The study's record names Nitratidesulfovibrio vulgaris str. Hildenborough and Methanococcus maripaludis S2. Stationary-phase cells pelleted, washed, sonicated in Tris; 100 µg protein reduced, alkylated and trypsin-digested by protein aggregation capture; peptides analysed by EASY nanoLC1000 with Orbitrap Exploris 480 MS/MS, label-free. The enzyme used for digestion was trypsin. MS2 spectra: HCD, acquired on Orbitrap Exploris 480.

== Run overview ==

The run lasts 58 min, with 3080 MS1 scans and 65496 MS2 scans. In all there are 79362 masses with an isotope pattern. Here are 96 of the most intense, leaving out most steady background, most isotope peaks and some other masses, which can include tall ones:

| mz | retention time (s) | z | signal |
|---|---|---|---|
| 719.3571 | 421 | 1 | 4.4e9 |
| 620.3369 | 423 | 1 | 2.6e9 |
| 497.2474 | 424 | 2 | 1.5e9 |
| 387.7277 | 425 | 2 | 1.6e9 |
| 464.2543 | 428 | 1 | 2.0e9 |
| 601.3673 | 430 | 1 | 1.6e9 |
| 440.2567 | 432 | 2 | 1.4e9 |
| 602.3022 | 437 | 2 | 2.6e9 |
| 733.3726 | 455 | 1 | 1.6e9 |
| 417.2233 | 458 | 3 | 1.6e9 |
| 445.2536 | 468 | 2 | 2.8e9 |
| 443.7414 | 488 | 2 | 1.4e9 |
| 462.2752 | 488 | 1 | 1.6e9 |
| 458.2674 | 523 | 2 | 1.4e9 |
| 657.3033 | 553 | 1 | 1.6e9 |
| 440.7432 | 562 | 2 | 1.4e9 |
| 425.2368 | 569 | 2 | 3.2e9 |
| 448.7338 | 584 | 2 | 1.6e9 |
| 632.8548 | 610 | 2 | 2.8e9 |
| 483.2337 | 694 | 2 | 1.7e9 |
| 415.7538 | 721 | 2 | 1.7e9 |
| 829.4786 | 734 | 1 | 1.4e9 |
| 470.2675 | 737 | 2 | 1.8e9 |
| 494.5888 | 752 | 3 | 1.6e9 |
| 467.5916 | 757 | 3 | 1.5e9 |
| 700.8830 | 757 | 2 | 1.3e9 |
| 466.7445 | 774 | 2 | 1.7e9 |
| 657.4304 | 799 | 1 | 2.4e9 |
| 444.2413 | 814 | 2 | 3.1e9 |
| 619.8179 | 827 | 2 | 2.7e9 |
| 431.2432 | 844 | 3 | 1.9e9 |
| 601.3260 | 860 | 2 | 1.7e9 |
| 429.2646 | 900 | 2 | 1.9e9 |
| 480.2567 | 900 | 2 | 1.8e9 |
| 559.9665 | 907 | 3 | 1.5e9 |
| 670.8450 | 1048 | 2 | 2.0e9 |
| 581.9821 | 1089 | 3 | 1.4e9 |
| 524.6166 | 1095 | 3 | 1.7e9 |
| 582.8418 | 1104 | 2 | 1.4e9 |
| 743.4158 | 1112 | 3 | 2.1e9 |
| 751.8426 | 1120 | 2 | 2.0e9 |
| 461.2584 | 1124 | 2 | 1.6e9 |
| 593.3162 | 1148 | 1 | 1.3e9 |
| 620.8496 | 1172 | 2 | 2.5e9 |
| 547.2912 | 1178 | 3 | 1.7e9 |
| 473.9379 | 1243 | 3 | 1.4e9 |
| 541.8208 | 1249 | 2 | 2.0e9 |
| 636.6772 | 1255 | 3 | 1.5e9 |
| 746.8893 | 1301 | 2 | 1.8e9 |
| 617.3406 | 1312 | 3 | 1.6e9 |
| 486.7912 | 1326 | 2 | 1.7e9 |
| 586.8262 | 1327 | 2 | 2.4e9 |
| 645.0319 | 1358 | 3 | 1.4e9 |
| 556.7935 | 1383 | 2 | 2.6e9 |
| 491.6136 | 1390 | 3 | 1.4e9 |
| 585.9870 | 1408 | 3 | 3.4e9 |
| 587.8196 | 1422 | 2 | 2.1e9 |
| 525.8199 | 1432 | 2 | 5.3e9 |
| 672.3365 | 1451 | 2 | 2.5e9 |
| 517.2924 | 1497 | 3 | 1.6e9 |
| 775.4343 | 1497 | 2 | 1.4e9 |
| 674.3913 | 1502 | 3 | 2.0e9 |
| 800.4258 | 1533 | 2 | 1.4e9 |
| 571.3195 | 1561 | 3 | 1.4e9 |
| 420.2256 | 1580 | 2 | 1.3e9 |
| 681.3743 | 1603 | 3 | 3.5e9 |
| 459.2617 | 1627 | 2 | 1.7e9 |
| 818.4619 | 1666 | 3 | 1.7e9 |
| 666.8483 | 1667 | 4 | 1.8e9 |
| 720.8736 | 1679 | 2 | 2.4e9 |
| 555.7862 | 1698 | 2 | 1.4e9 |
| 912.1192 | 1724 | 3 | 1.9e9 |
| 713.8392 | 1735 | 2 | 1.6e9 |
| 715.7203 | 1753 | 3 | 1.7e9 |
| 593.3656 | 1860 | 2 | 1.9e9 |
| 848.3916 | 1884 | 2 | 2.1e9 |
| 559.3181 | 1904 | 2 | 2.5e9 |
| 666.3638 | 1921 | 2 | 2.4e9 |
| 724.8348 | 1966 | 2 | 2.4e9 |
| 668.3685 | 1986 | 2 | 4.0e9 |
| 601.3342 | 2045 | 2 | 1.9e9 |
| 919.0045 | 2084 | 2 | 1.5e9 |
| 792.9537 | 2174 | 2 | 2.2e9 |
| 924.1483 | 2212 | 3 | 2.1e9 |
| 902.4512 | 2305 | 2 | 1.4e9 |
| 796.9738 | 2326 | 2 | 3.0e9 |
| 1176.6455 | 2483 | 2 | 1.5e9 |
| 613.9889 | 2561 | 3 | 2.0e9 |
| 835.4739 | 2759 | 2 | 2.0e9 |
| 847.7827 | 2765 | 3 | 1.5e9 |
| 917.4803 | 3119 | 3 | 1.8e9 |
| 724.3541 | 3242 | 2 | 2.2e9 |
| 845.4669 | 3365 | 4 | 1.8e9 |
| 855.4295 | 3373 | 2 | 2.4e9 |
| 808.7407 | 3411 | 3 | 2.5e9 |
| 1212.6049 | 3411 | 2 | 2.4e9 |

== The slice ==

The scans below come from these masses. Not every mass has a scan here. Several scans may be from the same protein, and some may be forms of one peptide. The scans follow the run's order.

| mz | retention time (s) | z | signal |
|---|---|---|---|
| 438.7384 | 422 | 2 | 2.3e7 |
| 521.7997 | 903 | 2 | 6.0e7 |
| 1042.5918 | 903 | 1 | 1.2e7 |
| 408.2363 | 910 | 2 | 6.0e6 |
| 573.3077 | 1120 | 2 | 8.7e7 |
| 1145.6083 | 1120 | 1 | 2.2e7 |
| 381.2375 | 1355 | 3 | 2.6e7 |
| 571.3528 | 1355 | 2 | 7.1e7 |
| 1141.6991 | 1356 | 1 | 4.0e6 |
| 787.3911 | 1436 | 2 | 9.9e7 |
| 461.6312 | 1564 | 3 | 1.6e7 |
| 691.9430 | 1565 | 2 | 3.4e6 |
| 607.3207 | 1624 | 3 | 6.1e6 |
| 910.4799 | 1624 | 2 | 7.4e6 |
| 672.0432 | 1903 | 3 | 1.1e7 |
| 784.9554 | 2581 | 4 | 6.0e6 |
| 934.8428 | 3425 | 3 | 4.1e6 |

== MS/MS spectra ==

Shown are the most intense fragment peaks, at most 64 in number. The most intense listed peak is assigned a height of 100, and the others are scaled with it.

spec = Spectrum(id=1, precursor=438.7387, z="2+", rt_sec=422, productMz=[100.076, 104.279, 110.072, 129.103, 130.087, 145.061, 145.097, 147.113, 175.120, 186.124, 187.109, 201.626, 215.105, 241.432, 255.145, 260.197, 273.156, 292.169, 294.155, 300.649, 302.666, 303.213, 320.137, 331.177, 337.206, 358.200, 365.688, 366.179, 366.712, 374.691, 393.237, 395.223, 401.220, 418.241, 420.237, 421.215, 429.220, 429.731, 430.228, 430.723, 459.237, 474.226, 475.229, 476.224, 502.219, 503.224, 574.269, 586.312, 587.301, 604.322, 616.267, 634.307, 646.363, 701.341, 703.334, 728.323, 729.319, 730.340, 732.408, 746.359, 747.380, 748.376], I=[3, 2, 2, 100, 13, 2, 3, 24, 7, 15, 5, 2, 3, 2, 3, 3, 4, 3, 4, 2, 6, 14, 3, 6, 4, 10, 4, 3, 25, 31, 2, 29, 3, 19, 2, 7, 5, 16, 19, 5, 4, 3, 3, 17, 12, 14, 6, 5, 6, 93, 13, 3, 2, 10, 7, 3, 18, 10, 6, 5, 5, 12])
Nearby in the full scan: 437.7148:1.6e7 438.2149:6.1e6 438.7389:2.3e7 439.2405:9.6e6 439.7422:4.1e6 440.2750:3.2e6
Proposed sequence: SGKWDRK (confidence 99%)
Ions assigned: 129.103 y1-18, 130.087 y1-17, 145.061 b2, 147.113 y1, 186.124 int. GK, 255.145 b3-18, 273.156 b3, 294.155 y4-17^2, 302.666 y4^2, 303.213 y2, 358.200 y5-17^2, 365.688 b6^2, 366.712 y5^2, 395.223 y6^2, 401.220 y3-17, 418.241 y3, 429.731 p-18^2, 430.228 p-17^2, 459.237 b4, 574.269 b5, 586.312 y4-18, 587.301 y4-17, 604.322 y4

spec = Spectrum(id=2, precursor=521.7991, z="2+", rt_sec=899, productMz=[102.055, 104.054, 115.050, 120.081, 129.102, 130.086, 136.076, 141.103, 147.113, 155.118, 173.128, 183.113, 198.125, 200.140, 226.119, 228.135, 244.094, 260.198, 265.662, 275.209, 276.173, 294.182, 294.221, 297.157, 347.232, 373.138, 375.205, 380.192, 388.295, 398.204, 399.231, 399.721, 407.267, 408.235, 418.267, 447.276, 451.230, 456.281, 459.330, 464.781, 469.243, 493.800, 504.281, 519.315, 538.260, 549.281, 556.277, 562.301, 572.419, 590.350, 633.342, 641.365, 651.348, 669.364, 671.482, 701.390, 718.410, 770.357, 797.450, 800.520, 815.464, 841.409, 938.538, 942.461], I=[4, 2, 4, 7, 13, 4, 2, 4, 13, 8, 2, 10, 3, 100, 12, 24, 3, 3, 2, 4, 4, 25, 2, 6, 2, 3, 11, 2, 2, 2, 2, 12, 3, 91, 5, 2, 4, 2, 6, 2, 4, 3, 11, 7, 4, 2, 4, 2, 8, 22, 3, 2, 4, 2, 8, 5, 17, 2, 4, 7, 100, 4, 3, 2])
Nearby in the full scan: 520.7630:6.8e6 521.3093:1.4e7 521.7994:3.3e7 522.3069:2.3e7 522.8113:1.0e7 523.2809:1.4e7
Proposed sequence: NIPQATASIK (confidence 99%)
Ions assigned: 129.102 y1-18, 130.086 y1-17, 147.113 y1, 198.125 int. PQ-28, 200.140 a2, 226.119 int. PQ, 228.135 b2, 260.198 y2, 297.157 int. PQA, 347.232 y3, 398.204 int. PQAT, 399.231 y8-18^2, 399.721 y8-17^2, 408.235 y8^2, 418.267 y4, 464.781 y9^2, 469.243 int. PQATA, 519.315 y5, 556.277 int. PQATAS, 590.350 y6, 701.390 y7-17, 718.410 y7, 797.450 y8-18, 815.464 y8

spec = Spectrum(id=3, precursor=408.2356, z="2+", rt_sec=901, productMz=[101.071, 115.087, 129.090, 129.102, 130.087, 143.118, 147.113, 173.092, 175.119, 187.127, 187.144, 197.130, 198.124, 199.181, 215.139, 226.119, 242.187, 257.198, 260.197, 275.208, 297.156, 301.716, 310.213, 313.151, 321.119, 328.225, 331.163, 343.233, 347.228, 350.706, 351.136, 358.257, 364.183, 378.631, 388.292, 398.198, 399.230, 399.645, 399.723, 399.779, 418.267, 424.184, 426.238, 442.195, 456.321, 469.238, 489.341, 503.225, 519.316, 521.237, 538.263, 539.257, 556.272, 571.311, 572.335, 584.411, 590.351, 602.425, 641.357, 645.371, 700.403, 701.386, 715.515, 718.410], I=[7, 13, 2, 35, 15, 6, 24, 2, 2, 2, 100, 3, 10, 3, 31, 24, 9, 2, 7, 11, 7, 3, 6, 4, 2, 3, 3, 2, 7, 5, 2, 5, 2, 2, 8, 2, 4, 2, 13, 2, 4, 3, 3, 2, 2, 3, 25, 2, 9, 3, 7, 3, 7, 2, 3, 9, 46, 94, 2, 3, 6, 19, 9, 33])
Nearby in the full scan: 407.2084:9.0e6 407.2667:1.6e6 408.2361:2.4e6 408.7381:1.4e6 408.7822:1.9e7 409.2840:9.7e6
Compared with scan 2, the neutral mass is about 227.13 Da lighter. The peaks in common include that scan's y1, y2, y3, y4, y5, y6 and y7.
Proposed sequence: PQATASIK (confidence 99%)
Ions assigned: 101.071 immonium Q, 129.102 y1-18, 130.087 y1-17, 147.113 y1, 198.124 a2, 226.119 b2, 242.187 y2-18, 260.197 y2, 297.156 b3, 331.163 int. ATAS, 347.228 y3, 350.706 y7-18^2, 399.230 p-18^2, 399.723 p-17^2, 418.267 y4, 469.238 b5, 519.316 y5, 538.263 b6-18, 556.272 b6, 572.335 y6-18, 590.351 y6, 700.403 y7-18, 701.386 y7-17, 718.410 y7

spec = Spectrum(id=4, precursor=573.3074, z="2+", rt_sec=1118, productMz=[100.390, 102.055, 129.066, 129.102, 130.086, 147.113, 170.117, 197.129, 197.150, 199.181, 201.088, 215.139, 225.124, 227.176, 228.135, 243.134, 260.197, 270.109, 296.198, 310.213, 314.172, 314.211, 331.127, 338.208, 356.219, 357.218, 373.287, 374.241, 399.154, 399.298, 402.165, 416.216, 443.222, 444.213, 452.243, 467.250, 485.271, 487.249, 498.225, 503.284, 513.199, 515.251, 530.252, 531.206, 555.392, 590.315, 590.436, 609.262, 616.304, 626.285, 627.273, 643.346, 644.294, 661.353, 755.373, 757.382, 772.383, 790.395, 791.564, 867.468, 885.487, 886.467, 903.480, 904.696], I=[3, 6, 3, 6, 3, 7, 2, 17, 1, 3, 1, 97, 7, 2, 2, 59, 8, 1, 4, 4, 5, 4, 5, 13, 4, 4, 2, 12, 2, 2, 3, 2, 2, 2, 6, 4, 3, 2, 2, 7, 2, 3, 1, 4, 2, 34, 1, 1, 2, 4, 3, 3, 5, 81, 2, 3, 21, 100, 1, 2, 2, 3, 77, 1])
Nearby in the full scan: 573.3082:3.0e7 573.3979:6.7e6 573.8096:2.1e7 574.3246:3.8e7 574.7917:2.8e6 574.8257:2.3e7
Proposed sequence: EIIEASENLK (confidence 99%)
Ions assigned: 102.055 a1, 129.102 y1-18, 130.086 y1-17, 147.113 y1, 199.181 int. II-28, 201.088 int. EA, 215.139 a2, 225.124 b2-18, 227.176 int. II, 228.135 int. NL, 243.134 b2, 260.197 y2, 314.172 int. IEA, 331.127 int. SEN, 338.208 b3-18, 356.219 b3, 357.218 y3-17, 374.241 y3, 402.165 int. ASEN, 444.213 int. SENL, 452.243 y8^2, 467.250 b4-18, 485.271 y4-18, 503.284 y4, 590.315 y5, 643.346 y6-18, 661.353 y6, 790.395 y7, 903.480 y8

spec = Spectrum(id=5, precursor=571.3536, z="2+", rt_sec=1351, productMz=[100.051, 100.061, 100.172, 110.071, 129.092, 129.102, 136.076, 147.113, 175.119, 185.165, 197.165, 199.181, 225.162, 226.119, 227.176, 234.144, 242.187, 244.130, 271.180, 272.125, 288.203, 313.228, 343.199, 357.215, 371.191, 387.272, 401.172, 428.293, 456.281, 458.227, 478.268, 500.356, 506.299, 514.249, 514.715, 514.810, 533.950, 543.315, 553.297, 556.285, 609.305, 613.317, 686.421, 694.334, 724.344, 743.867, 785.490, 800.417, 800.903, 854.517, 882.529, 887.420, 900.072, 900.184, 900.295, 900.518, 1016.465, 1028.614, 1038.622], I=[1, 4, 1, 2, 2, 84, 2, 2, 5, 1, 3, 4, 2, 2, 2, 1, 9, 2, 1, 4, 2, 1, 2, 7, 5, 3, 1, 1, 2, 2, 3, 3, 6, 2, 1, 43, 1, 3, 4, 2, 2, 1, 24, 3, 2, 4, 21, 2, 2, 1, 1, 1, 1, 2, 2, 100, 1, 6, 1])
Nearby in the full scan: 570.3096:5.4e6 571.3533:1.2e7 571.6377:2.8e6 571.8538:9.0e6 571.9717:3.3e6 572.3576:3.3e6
Proposed sequence: IKDVDALVIR (confidence 99%)
Ions assigned: 175.119 y1, 225.162 b2-17, 242.187 b2, 244.130 int. KD, 271.180 y2-17, 288.203 y2, 343.199 int. KDV, 357.215 b3, 387.272 y3, 456.281 b4, 458.227 int. KDVD, 500.356 y4, 506.299 y9-17^2, 514.810 y9^2, 553.297 b5-18, 686.421 y6, 785.490 y7, 900.518 y8, 1028.614 y9

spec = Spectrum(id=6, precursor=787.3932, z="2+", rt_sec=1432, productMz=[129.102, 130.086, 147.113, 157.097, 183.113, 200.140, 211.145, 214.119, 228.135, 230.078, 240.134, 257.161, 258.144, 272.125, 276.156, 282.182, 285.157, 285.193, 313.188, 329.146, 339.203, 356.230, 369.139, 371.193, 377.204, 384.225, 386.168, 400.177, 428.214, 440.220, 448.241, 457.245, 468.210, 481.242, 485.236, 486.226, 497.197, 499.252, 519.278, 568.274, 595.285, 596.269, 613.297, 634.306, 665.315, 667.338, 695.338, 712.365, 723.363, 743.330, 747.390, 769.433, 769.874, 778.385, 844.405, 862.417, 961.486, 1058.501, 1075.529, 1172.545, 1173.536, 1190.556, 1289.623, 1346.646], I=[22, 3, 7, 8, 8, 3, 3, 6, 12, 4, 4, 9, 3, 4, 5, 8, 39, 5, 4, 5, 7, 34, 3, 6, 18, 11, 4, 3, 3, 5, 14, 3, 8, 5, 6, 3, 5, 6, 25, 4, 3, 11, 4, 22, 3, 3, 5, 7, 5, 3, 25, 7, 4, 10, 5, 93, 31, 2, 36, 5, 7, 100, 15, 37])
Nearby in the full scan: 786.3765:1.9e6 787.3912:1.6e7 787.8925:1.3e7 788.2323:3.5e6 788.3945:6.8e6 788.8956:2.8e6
Proposed sequence: AGVGVDNVDLDAATEK (confidence 99%)
Ions assigned: 129.102 y1-18, 130.086 y1-17, 147.113 y1, 157.097 int. GV, 200.140 a3, 214.119 int. NV, 228.135 b3, 230.078 int. DN, 257.161 a4, 258.144 y2-18, 272.125 int. GVD, 276.156 y2, 285.157 b4, 313.188 int. GVGV, 329.146 int. VDN, 356.230 a5, 371.193 int. VGVD, 377.204 y3, 384.225 b5, 386.168 int. GVDN, 428.214 int. VDNV, 448.241 y4, 481.242 y9^2, 499.252 b6, 519.278 y5, 595.285 b7-18, 596.269 b7-17, 613.297 b7, 634.306 y6, 665.315 y13-17^2, 695.338 b8-17, 712.365 b8, 723.363 y14^2, 747.390 y7, 778.385 p-18^2, 844.405 y8-18, 862.417 y8, 961.486 y9, 1058.501 y10-17, 1075.529 y10, 1172.545 y11-18, 1173.536 y11-17, 1190.556 y11, 1289.623 y12, 1346.646 y13

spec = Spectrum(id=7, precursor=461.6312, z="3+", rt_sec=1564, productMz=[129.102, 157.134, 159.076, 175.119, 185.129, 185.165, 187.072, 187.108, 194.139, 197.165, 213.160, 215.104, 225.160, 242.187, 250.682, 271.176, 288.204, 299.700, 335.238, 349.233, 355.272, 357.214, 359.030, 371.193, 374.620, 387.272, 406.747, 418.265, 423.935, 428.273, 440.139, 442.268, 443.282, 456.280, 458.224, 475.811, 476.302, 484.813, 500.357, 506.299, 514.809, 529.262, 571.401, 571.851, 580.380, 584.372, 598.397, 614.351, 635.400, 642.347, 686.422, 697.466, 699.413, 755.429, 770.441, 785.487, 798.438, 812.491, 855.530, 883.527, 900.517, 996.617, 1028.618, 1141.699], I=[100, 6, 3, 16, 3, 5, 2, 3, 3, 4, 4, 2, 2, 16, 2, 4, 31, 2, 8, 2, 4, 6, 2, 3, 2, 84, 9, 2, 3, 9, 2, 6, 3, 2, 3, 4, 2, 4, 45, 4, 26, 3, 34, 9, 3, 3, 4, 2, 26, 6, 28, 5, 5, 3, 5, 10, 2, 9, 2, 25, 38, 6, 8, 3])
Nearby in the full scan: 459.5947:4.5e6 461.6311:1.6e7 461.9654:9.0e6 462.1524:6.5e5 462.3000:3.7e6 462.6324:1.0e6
Against scan 5, this peptide measures about 241.18 Da heavier. Shared peaks include that scan's y2, y3, y4, y6, y7, y8, y9 and y9^2. Shifted by that mass: scan 5's b3 to 598.397 (b5 here), b4 to 697.466 (b6 here).
Proposed sequence: LKIKDVDALVIR (confidence 99%)
Ions assigned: 157.134 int. AL-28, 159.076 int. DA-28, 175.119 y1, 185.129 int. AL, 185.165 int. LV-28, 187.072 int. DA, 187.108 int. DV-28, 194.139 y3^2, 213.160 int. LV, 215.104 int. DV, 225.160 b2-17, 242.187 b2, 250.682 y4^2, 271.176 y2-17, 288.204 y2, 299.700 b5^2, 349.233 b6^2, 355.272 b3, 357.214 int. IKD, 387.272 y3, 406.747 b7^2, 423.935 y11^3, 442.268 b8^2, 456.280 int. IKDV, 458.224 int. KDVD, 500.357 y4, 506.299 y9-17^2, 514.809 y9^2, 571.401 y5, 580.380 b5-18, 598.397 b5, 635.400 y11^2, 686.422 y6, 697.466 b6, 785.487 y7, 812.491 b7, 855.530 a8, 883.527 b8, 900.517 y8, 996.617 b9, 1028.618 y9, 1141.699 y10

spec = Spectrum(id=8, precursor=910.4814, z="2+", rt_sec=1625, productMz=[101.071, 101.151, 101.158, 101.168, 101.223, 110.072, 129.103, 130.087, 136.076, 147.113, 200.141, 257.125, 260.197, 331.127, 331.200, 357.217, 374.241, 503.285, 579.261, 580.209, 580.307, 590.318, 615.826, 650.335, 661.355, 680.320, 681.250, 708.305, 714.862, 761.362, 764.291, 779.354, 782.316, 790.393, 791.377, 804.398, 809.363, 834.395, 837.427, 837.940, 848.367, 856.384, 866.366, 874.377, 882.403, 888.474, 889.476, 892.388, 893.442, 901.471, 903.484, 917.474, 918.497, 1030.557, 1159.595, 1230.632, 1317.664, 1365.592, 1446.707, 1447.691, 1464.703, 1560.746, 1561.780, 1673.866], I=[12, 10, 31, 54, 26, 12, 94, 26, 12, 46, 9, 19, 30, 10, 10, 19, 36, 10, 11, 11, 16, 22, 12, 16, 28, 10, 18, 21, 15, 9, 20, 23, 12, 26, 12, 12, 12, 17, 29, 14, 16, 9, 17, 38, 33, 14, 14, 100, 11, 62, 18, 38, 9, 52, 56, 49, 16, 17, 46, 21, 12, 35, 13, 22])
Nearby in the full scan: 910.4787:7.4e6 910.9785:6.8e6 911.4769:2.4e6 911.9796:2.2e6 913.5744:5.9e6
Relative to scan 4, this peptide measures about 674.35 Da heavier. The peaks in common include that scan's y1, y2, y3, y4, y5, y6, y7 and y8. Shifted by that mass: that scan's b2 to 917.474 (b9 here), b3 to 1030.557 (b10 here).
Proposed sequence: SGTTATREIIEASENLK (confidence 99%)
Ions assigned: 129.103 y1-18, 130.087 y1-17, 147.113 y1, 260.197 y2, 331.127 int. SEN, 357.217 y3-17, 374.241 y3, 503.285 y4, 580.307 b11^2, 590.318 y5, 615.826 b12^2, 650.335 b13-18^2, 661.355 y6, 714.862 b14-18^2, 790.393 y7, 804.398 b8, 837.427 b16^2, 889.476 a9, 901.471 p-18^2, 903.484 y8, 917.474 b9, 1030.557 b10, 1159.595 b11, 1230.632 b12, 1317.664 b13, 1446.707 b14, 1560.746 b15, 1673.866 b16

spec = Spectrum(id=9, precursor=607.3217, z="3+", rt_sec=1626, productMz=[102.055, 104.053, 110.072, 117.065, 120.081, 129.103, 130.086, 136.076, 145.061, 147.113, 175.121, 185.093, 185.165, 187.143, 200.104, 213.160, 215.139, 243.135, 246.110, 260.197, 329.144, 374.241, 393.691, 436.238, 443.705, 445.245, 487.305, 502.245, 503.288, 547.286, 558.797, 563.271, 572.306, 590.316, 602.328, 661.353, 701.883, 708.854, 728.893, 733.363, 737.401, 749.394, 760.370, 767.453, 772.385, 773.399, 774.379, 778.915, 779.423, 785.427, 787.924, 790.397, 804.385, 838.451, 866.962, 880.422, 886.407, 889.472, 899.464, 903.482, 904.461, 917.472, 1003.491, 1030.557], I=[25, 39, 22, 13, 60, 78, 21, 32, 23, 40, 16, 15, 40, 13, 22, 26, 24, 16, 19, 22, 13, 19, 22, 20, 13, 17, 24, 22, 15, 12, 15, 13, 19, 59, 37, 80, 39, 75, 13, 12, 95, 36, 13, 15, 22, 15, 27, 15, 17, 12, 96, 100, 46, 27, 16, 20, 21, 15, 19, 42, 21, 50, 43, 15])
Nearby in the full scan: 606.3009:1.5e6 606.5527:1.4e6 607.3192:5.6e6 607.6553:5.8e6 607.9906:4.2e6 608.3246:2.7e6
The same neutral mass as scan 8, at another charge and at about the same time. Recurring here: scan 8's y1, y2, y3, y4, y5, y6, y7 and y8.
Proposed sequence: SGTTATREIIEASENLK (confidence 99%)
Ions assigned: 102.055 immonium E, 117.065 a2, 129.103 y1-18, 130.086 y1-17, 145.061 b2, 147.113 y1, 215.139 int. EI-28, 243.135 int. EI, 246.110 b3, 260.197 y2, 329.144 b4-18, 374.241 y3, 393.691 b8-18^2, 503.288 y4, 572.306 y5-18, 590.316 y5, 661.353 y6, 701.883 y12^2, 728.893 y13-17^2, 737.401 y13^2, 772.385 y7-18, 778.915 y14-18^2, 779.423 y14-18^2+i, 787.924 y14^2, 790.397 y7, 804.385 b8, 838.451 y15^2, 866.962 y16^2, 889.472 a9, 899.464 b9-18, 903.482 y8, 917.472 b9, 1030.557 b10

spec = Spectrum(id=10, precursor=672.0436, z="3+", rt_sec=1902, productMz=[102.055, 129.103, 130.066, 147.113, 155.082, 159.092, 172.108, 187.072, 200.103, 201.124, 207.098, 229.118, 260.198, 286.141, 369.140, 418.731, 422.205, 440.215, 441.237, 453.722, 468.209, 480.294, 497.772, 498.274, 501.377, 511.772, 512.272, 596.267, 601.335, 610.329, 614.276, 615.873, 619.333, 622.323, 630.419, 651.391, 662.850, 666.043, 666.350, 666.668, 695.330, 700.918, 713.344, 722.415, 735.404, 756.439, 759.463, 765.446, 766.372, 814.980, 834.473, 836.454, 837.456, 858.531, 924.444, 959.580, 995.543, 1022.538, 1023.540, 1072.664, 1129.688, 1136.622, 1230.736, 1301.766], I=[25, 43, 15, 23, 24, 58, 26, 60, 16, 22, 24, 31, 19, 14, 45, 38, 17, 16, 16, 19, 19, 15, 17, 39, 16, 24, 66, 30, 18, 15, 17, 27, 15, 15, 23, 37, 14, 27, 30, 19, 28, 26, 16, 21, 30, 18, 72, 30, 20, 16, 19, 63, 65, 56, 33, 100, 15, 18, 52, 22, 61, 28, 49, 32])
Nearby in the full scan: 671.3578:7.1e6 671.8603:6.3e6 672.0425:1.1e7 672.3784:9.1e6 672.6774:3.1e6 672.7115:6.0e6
Proposed sequence: QAGEVEVATGLTVEELKLK (confidence 50%); else QAGEVEVATGLTVEEIKLK (confidence 50%)
The sequence fits with Ile and with Leu.
Ions assigned (top candidate): 102.055 immonium E, 129.103 y1-18, 147.113 y1, 172.108 a2, 187.072 int. GE, 200.103 b2, 201.124 int. TV, 229.118 int. EV, 260.198 y2, 286.141 int. GEV, 369.140 b4-17, 468.209 b5-17, 480.294 y8^2, 501.377 y4, 596.267 b6-18, 614.276 b6, 615.873 y11^2, 630.419 y5, 651.391 y12^2, 666.043 p-18^3, 695.330 b7-18, 700.918 y13^2, 713.344 b7, 756.439 y14-18^2, 759.463 y6, 765.446 y14^2, 766.372 b8-18, 814.980 y15^2, 858.531 y7, 924.444 b10-18, 959.580 y8, 1072.664 y9, 1129.688 y10, 1230.736 y11, 1301.766 y12

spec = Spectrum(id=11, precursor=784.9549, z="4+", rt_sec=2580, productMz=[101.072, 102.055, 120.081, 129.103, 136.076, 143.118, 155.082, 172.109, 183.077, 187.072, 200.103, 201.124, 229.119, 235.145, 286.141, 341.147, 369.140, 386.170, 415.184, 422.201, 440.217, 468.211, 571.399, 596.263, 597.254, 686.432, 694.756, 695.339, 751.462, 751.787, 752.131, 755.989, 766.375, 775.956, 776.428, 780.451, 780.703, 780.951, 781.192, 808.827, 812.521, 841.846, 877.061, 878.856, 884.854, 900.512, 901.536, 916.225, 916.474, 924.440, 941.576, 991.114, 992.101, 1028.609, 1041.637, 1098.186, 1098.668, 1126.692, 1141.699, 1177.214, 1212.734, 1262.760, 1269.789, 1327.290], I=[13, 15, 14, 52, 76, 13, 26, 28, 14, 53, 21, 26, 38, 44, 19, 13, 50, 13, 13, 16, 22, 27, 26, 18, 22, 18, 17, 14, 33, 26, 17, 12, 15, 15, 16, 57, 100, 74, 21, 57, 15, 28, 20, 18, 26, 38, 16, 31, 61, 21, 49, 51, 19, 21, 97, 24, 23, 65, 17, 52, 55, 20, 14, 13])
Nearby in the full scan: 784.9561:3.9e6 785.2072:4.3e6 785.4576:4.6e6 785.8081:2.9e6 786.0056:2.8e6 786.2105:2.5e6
Relative to scan 7, this peptide measures about 1753.92 Da heavier. Shared peaks include that scan's y5, y6, y8, y9 and y10.
Proposed sequence: QAGEVEVATGLTVEELKLKIKDVDALVIR (confidence 99%)
Ions assigned: 101.072 a1, 102.055 immonium E, 172.109 a2, 183.077 b2-17, 187.072 int. GE, 200.103 b2, 201.124 int. TV, 229.119 int. EV, 286.141 int. GEV, 369.140 b4-17, 386.170 b4, 415.184 int. GEVE, 468.211 b5-17, 571.399 y5, 596.263 b6-18, 597.254 b6-17, 686.432 y6, 694.756 y18^3, 695.339 b7-18, 751.462 y20^3, 755.989 y13^2, 766.375 b8-18, 780.451 p-18^4, 780.703 p-17^4, 780.951 p-17^4+i, 808.827 y22^3, 812.521 y14^2, 841.846 y23^3, 877.061 y15^2, 884.854 y24^3, 900.512 y8, 924.440 b10-18, 941.576 y16^2, 991.114 y17^2, 1028.609 y9, 1041.637 y18^2, 1098.186 y19^2, 1126.692 y20^2, 1141.699 y10, 1177.214 y21^2, 1212.734 y22^2, 1269.789 y11

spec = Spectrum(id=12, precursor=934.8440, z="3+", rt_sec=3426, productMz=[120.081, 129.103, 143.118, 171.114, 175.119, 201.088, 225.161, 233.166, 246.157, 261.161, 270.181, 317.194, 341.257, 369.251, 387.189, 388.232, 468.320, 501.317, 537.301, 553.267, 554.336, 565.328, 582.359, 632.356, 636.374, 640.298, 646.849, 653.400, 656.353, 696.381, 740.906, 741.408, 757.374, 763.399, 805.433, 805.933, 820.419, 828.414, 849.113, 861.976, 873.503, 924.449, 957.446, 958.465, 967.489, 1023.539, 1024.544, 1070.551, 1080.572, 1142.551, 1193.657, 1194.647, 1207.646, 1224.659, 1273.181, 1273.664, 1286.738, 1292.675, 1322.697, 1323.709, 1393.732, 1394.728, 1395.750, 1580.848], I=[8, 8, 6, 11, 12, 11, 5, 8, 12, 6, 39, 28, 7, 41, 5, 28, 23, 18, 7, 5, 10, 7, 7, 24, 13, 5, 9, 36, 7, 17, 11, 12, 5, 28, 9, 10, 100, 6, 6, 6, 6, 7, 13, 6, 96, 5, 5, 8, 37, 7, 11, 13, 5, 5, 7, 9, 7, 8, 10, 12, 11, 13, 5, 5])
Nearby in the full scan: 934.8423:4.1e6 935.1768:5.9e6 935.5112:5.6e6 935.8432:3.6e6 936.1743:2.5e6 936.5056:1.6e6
Proposed sequence: GIVVVNAPDASSISVAELLFGMMLAAAR (confidence 99%)
Ions assigned: 120.081 immonium F, 143.118 a2, 171.114 b2, 175.119 y1, 201.088 int. AE, 233.166 int. LF-28, 246.157 y2, 261.161 int. LF, 270.181 b3, 317.194 y3, 341.257 a4, 369.251 b4, 387.189 int. SVAE, 388.232 y4, 468.320 b5, 501.317 y5, 582.359 b6, 632.356 y6, 636.374 b7-17, 653.400 b7, 763.399 y7, 820.419 y8, 967.489 y9, 1080.572 y10, 1193.657 y11, 1322.697 y12, 1323.709 y12+i, 1393.732 y13, 1394.728 y13+i

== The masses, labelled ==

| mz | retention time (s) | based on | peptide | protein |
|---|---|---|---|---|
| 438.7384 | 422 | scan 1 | SGKWDRK | serA |
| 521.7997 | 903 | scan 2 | NIPQATASIK | serA |
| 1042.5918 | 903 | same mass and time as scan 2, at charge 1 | NIPQATASIK | serA |
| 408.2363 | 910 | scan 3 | PQATASIK | serA |
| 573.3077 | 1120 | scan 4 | EIIEASENLK | serA |
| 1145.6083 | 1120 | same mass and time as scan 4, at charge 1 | EIIEASENLK | serA |
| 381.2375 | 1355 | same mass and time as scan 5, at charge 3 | IKDVDALVIR | serA |
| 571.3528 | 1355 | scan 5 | IKDVDALVIR | serA |
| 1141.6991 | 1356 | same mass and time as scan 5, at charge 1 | IKDVDALVIR | serA |
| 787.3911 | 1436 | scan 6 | AGVGVDNVDLDAATEK | serA |
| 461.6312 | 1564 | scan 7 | LKIKDVDALVIR | serA |
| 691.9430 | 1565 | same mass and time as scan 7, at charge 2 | LKIKDVDALVIR | serA |
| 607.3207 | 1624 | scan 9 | SGTTATREIIEASENLK | serA |
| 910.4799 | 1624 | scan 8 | SGTTATREIIEASENLK | serA |
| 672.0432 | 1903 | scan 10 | QAGEVEVATGLTVEELKLK (I or L uncertain) | serA |
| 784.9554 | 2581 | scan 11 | QAGEVEVATGLTVEELKLKIKDVDALVIR | serA |
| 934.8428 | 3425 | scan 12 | GIVVVNAPDASSISVAELLFGMMLAAAR | serA |

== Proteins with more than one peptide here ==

- Scans 1, 2, 3, 4, 5, 6, 7, 8, 9, 10, 11 and 12: 11 peptides of D-3-phosphoglycerate dehydrogenase (serA, Q6LWW6). These scans cover residues 20-65 and 70-130 of its 523 residues.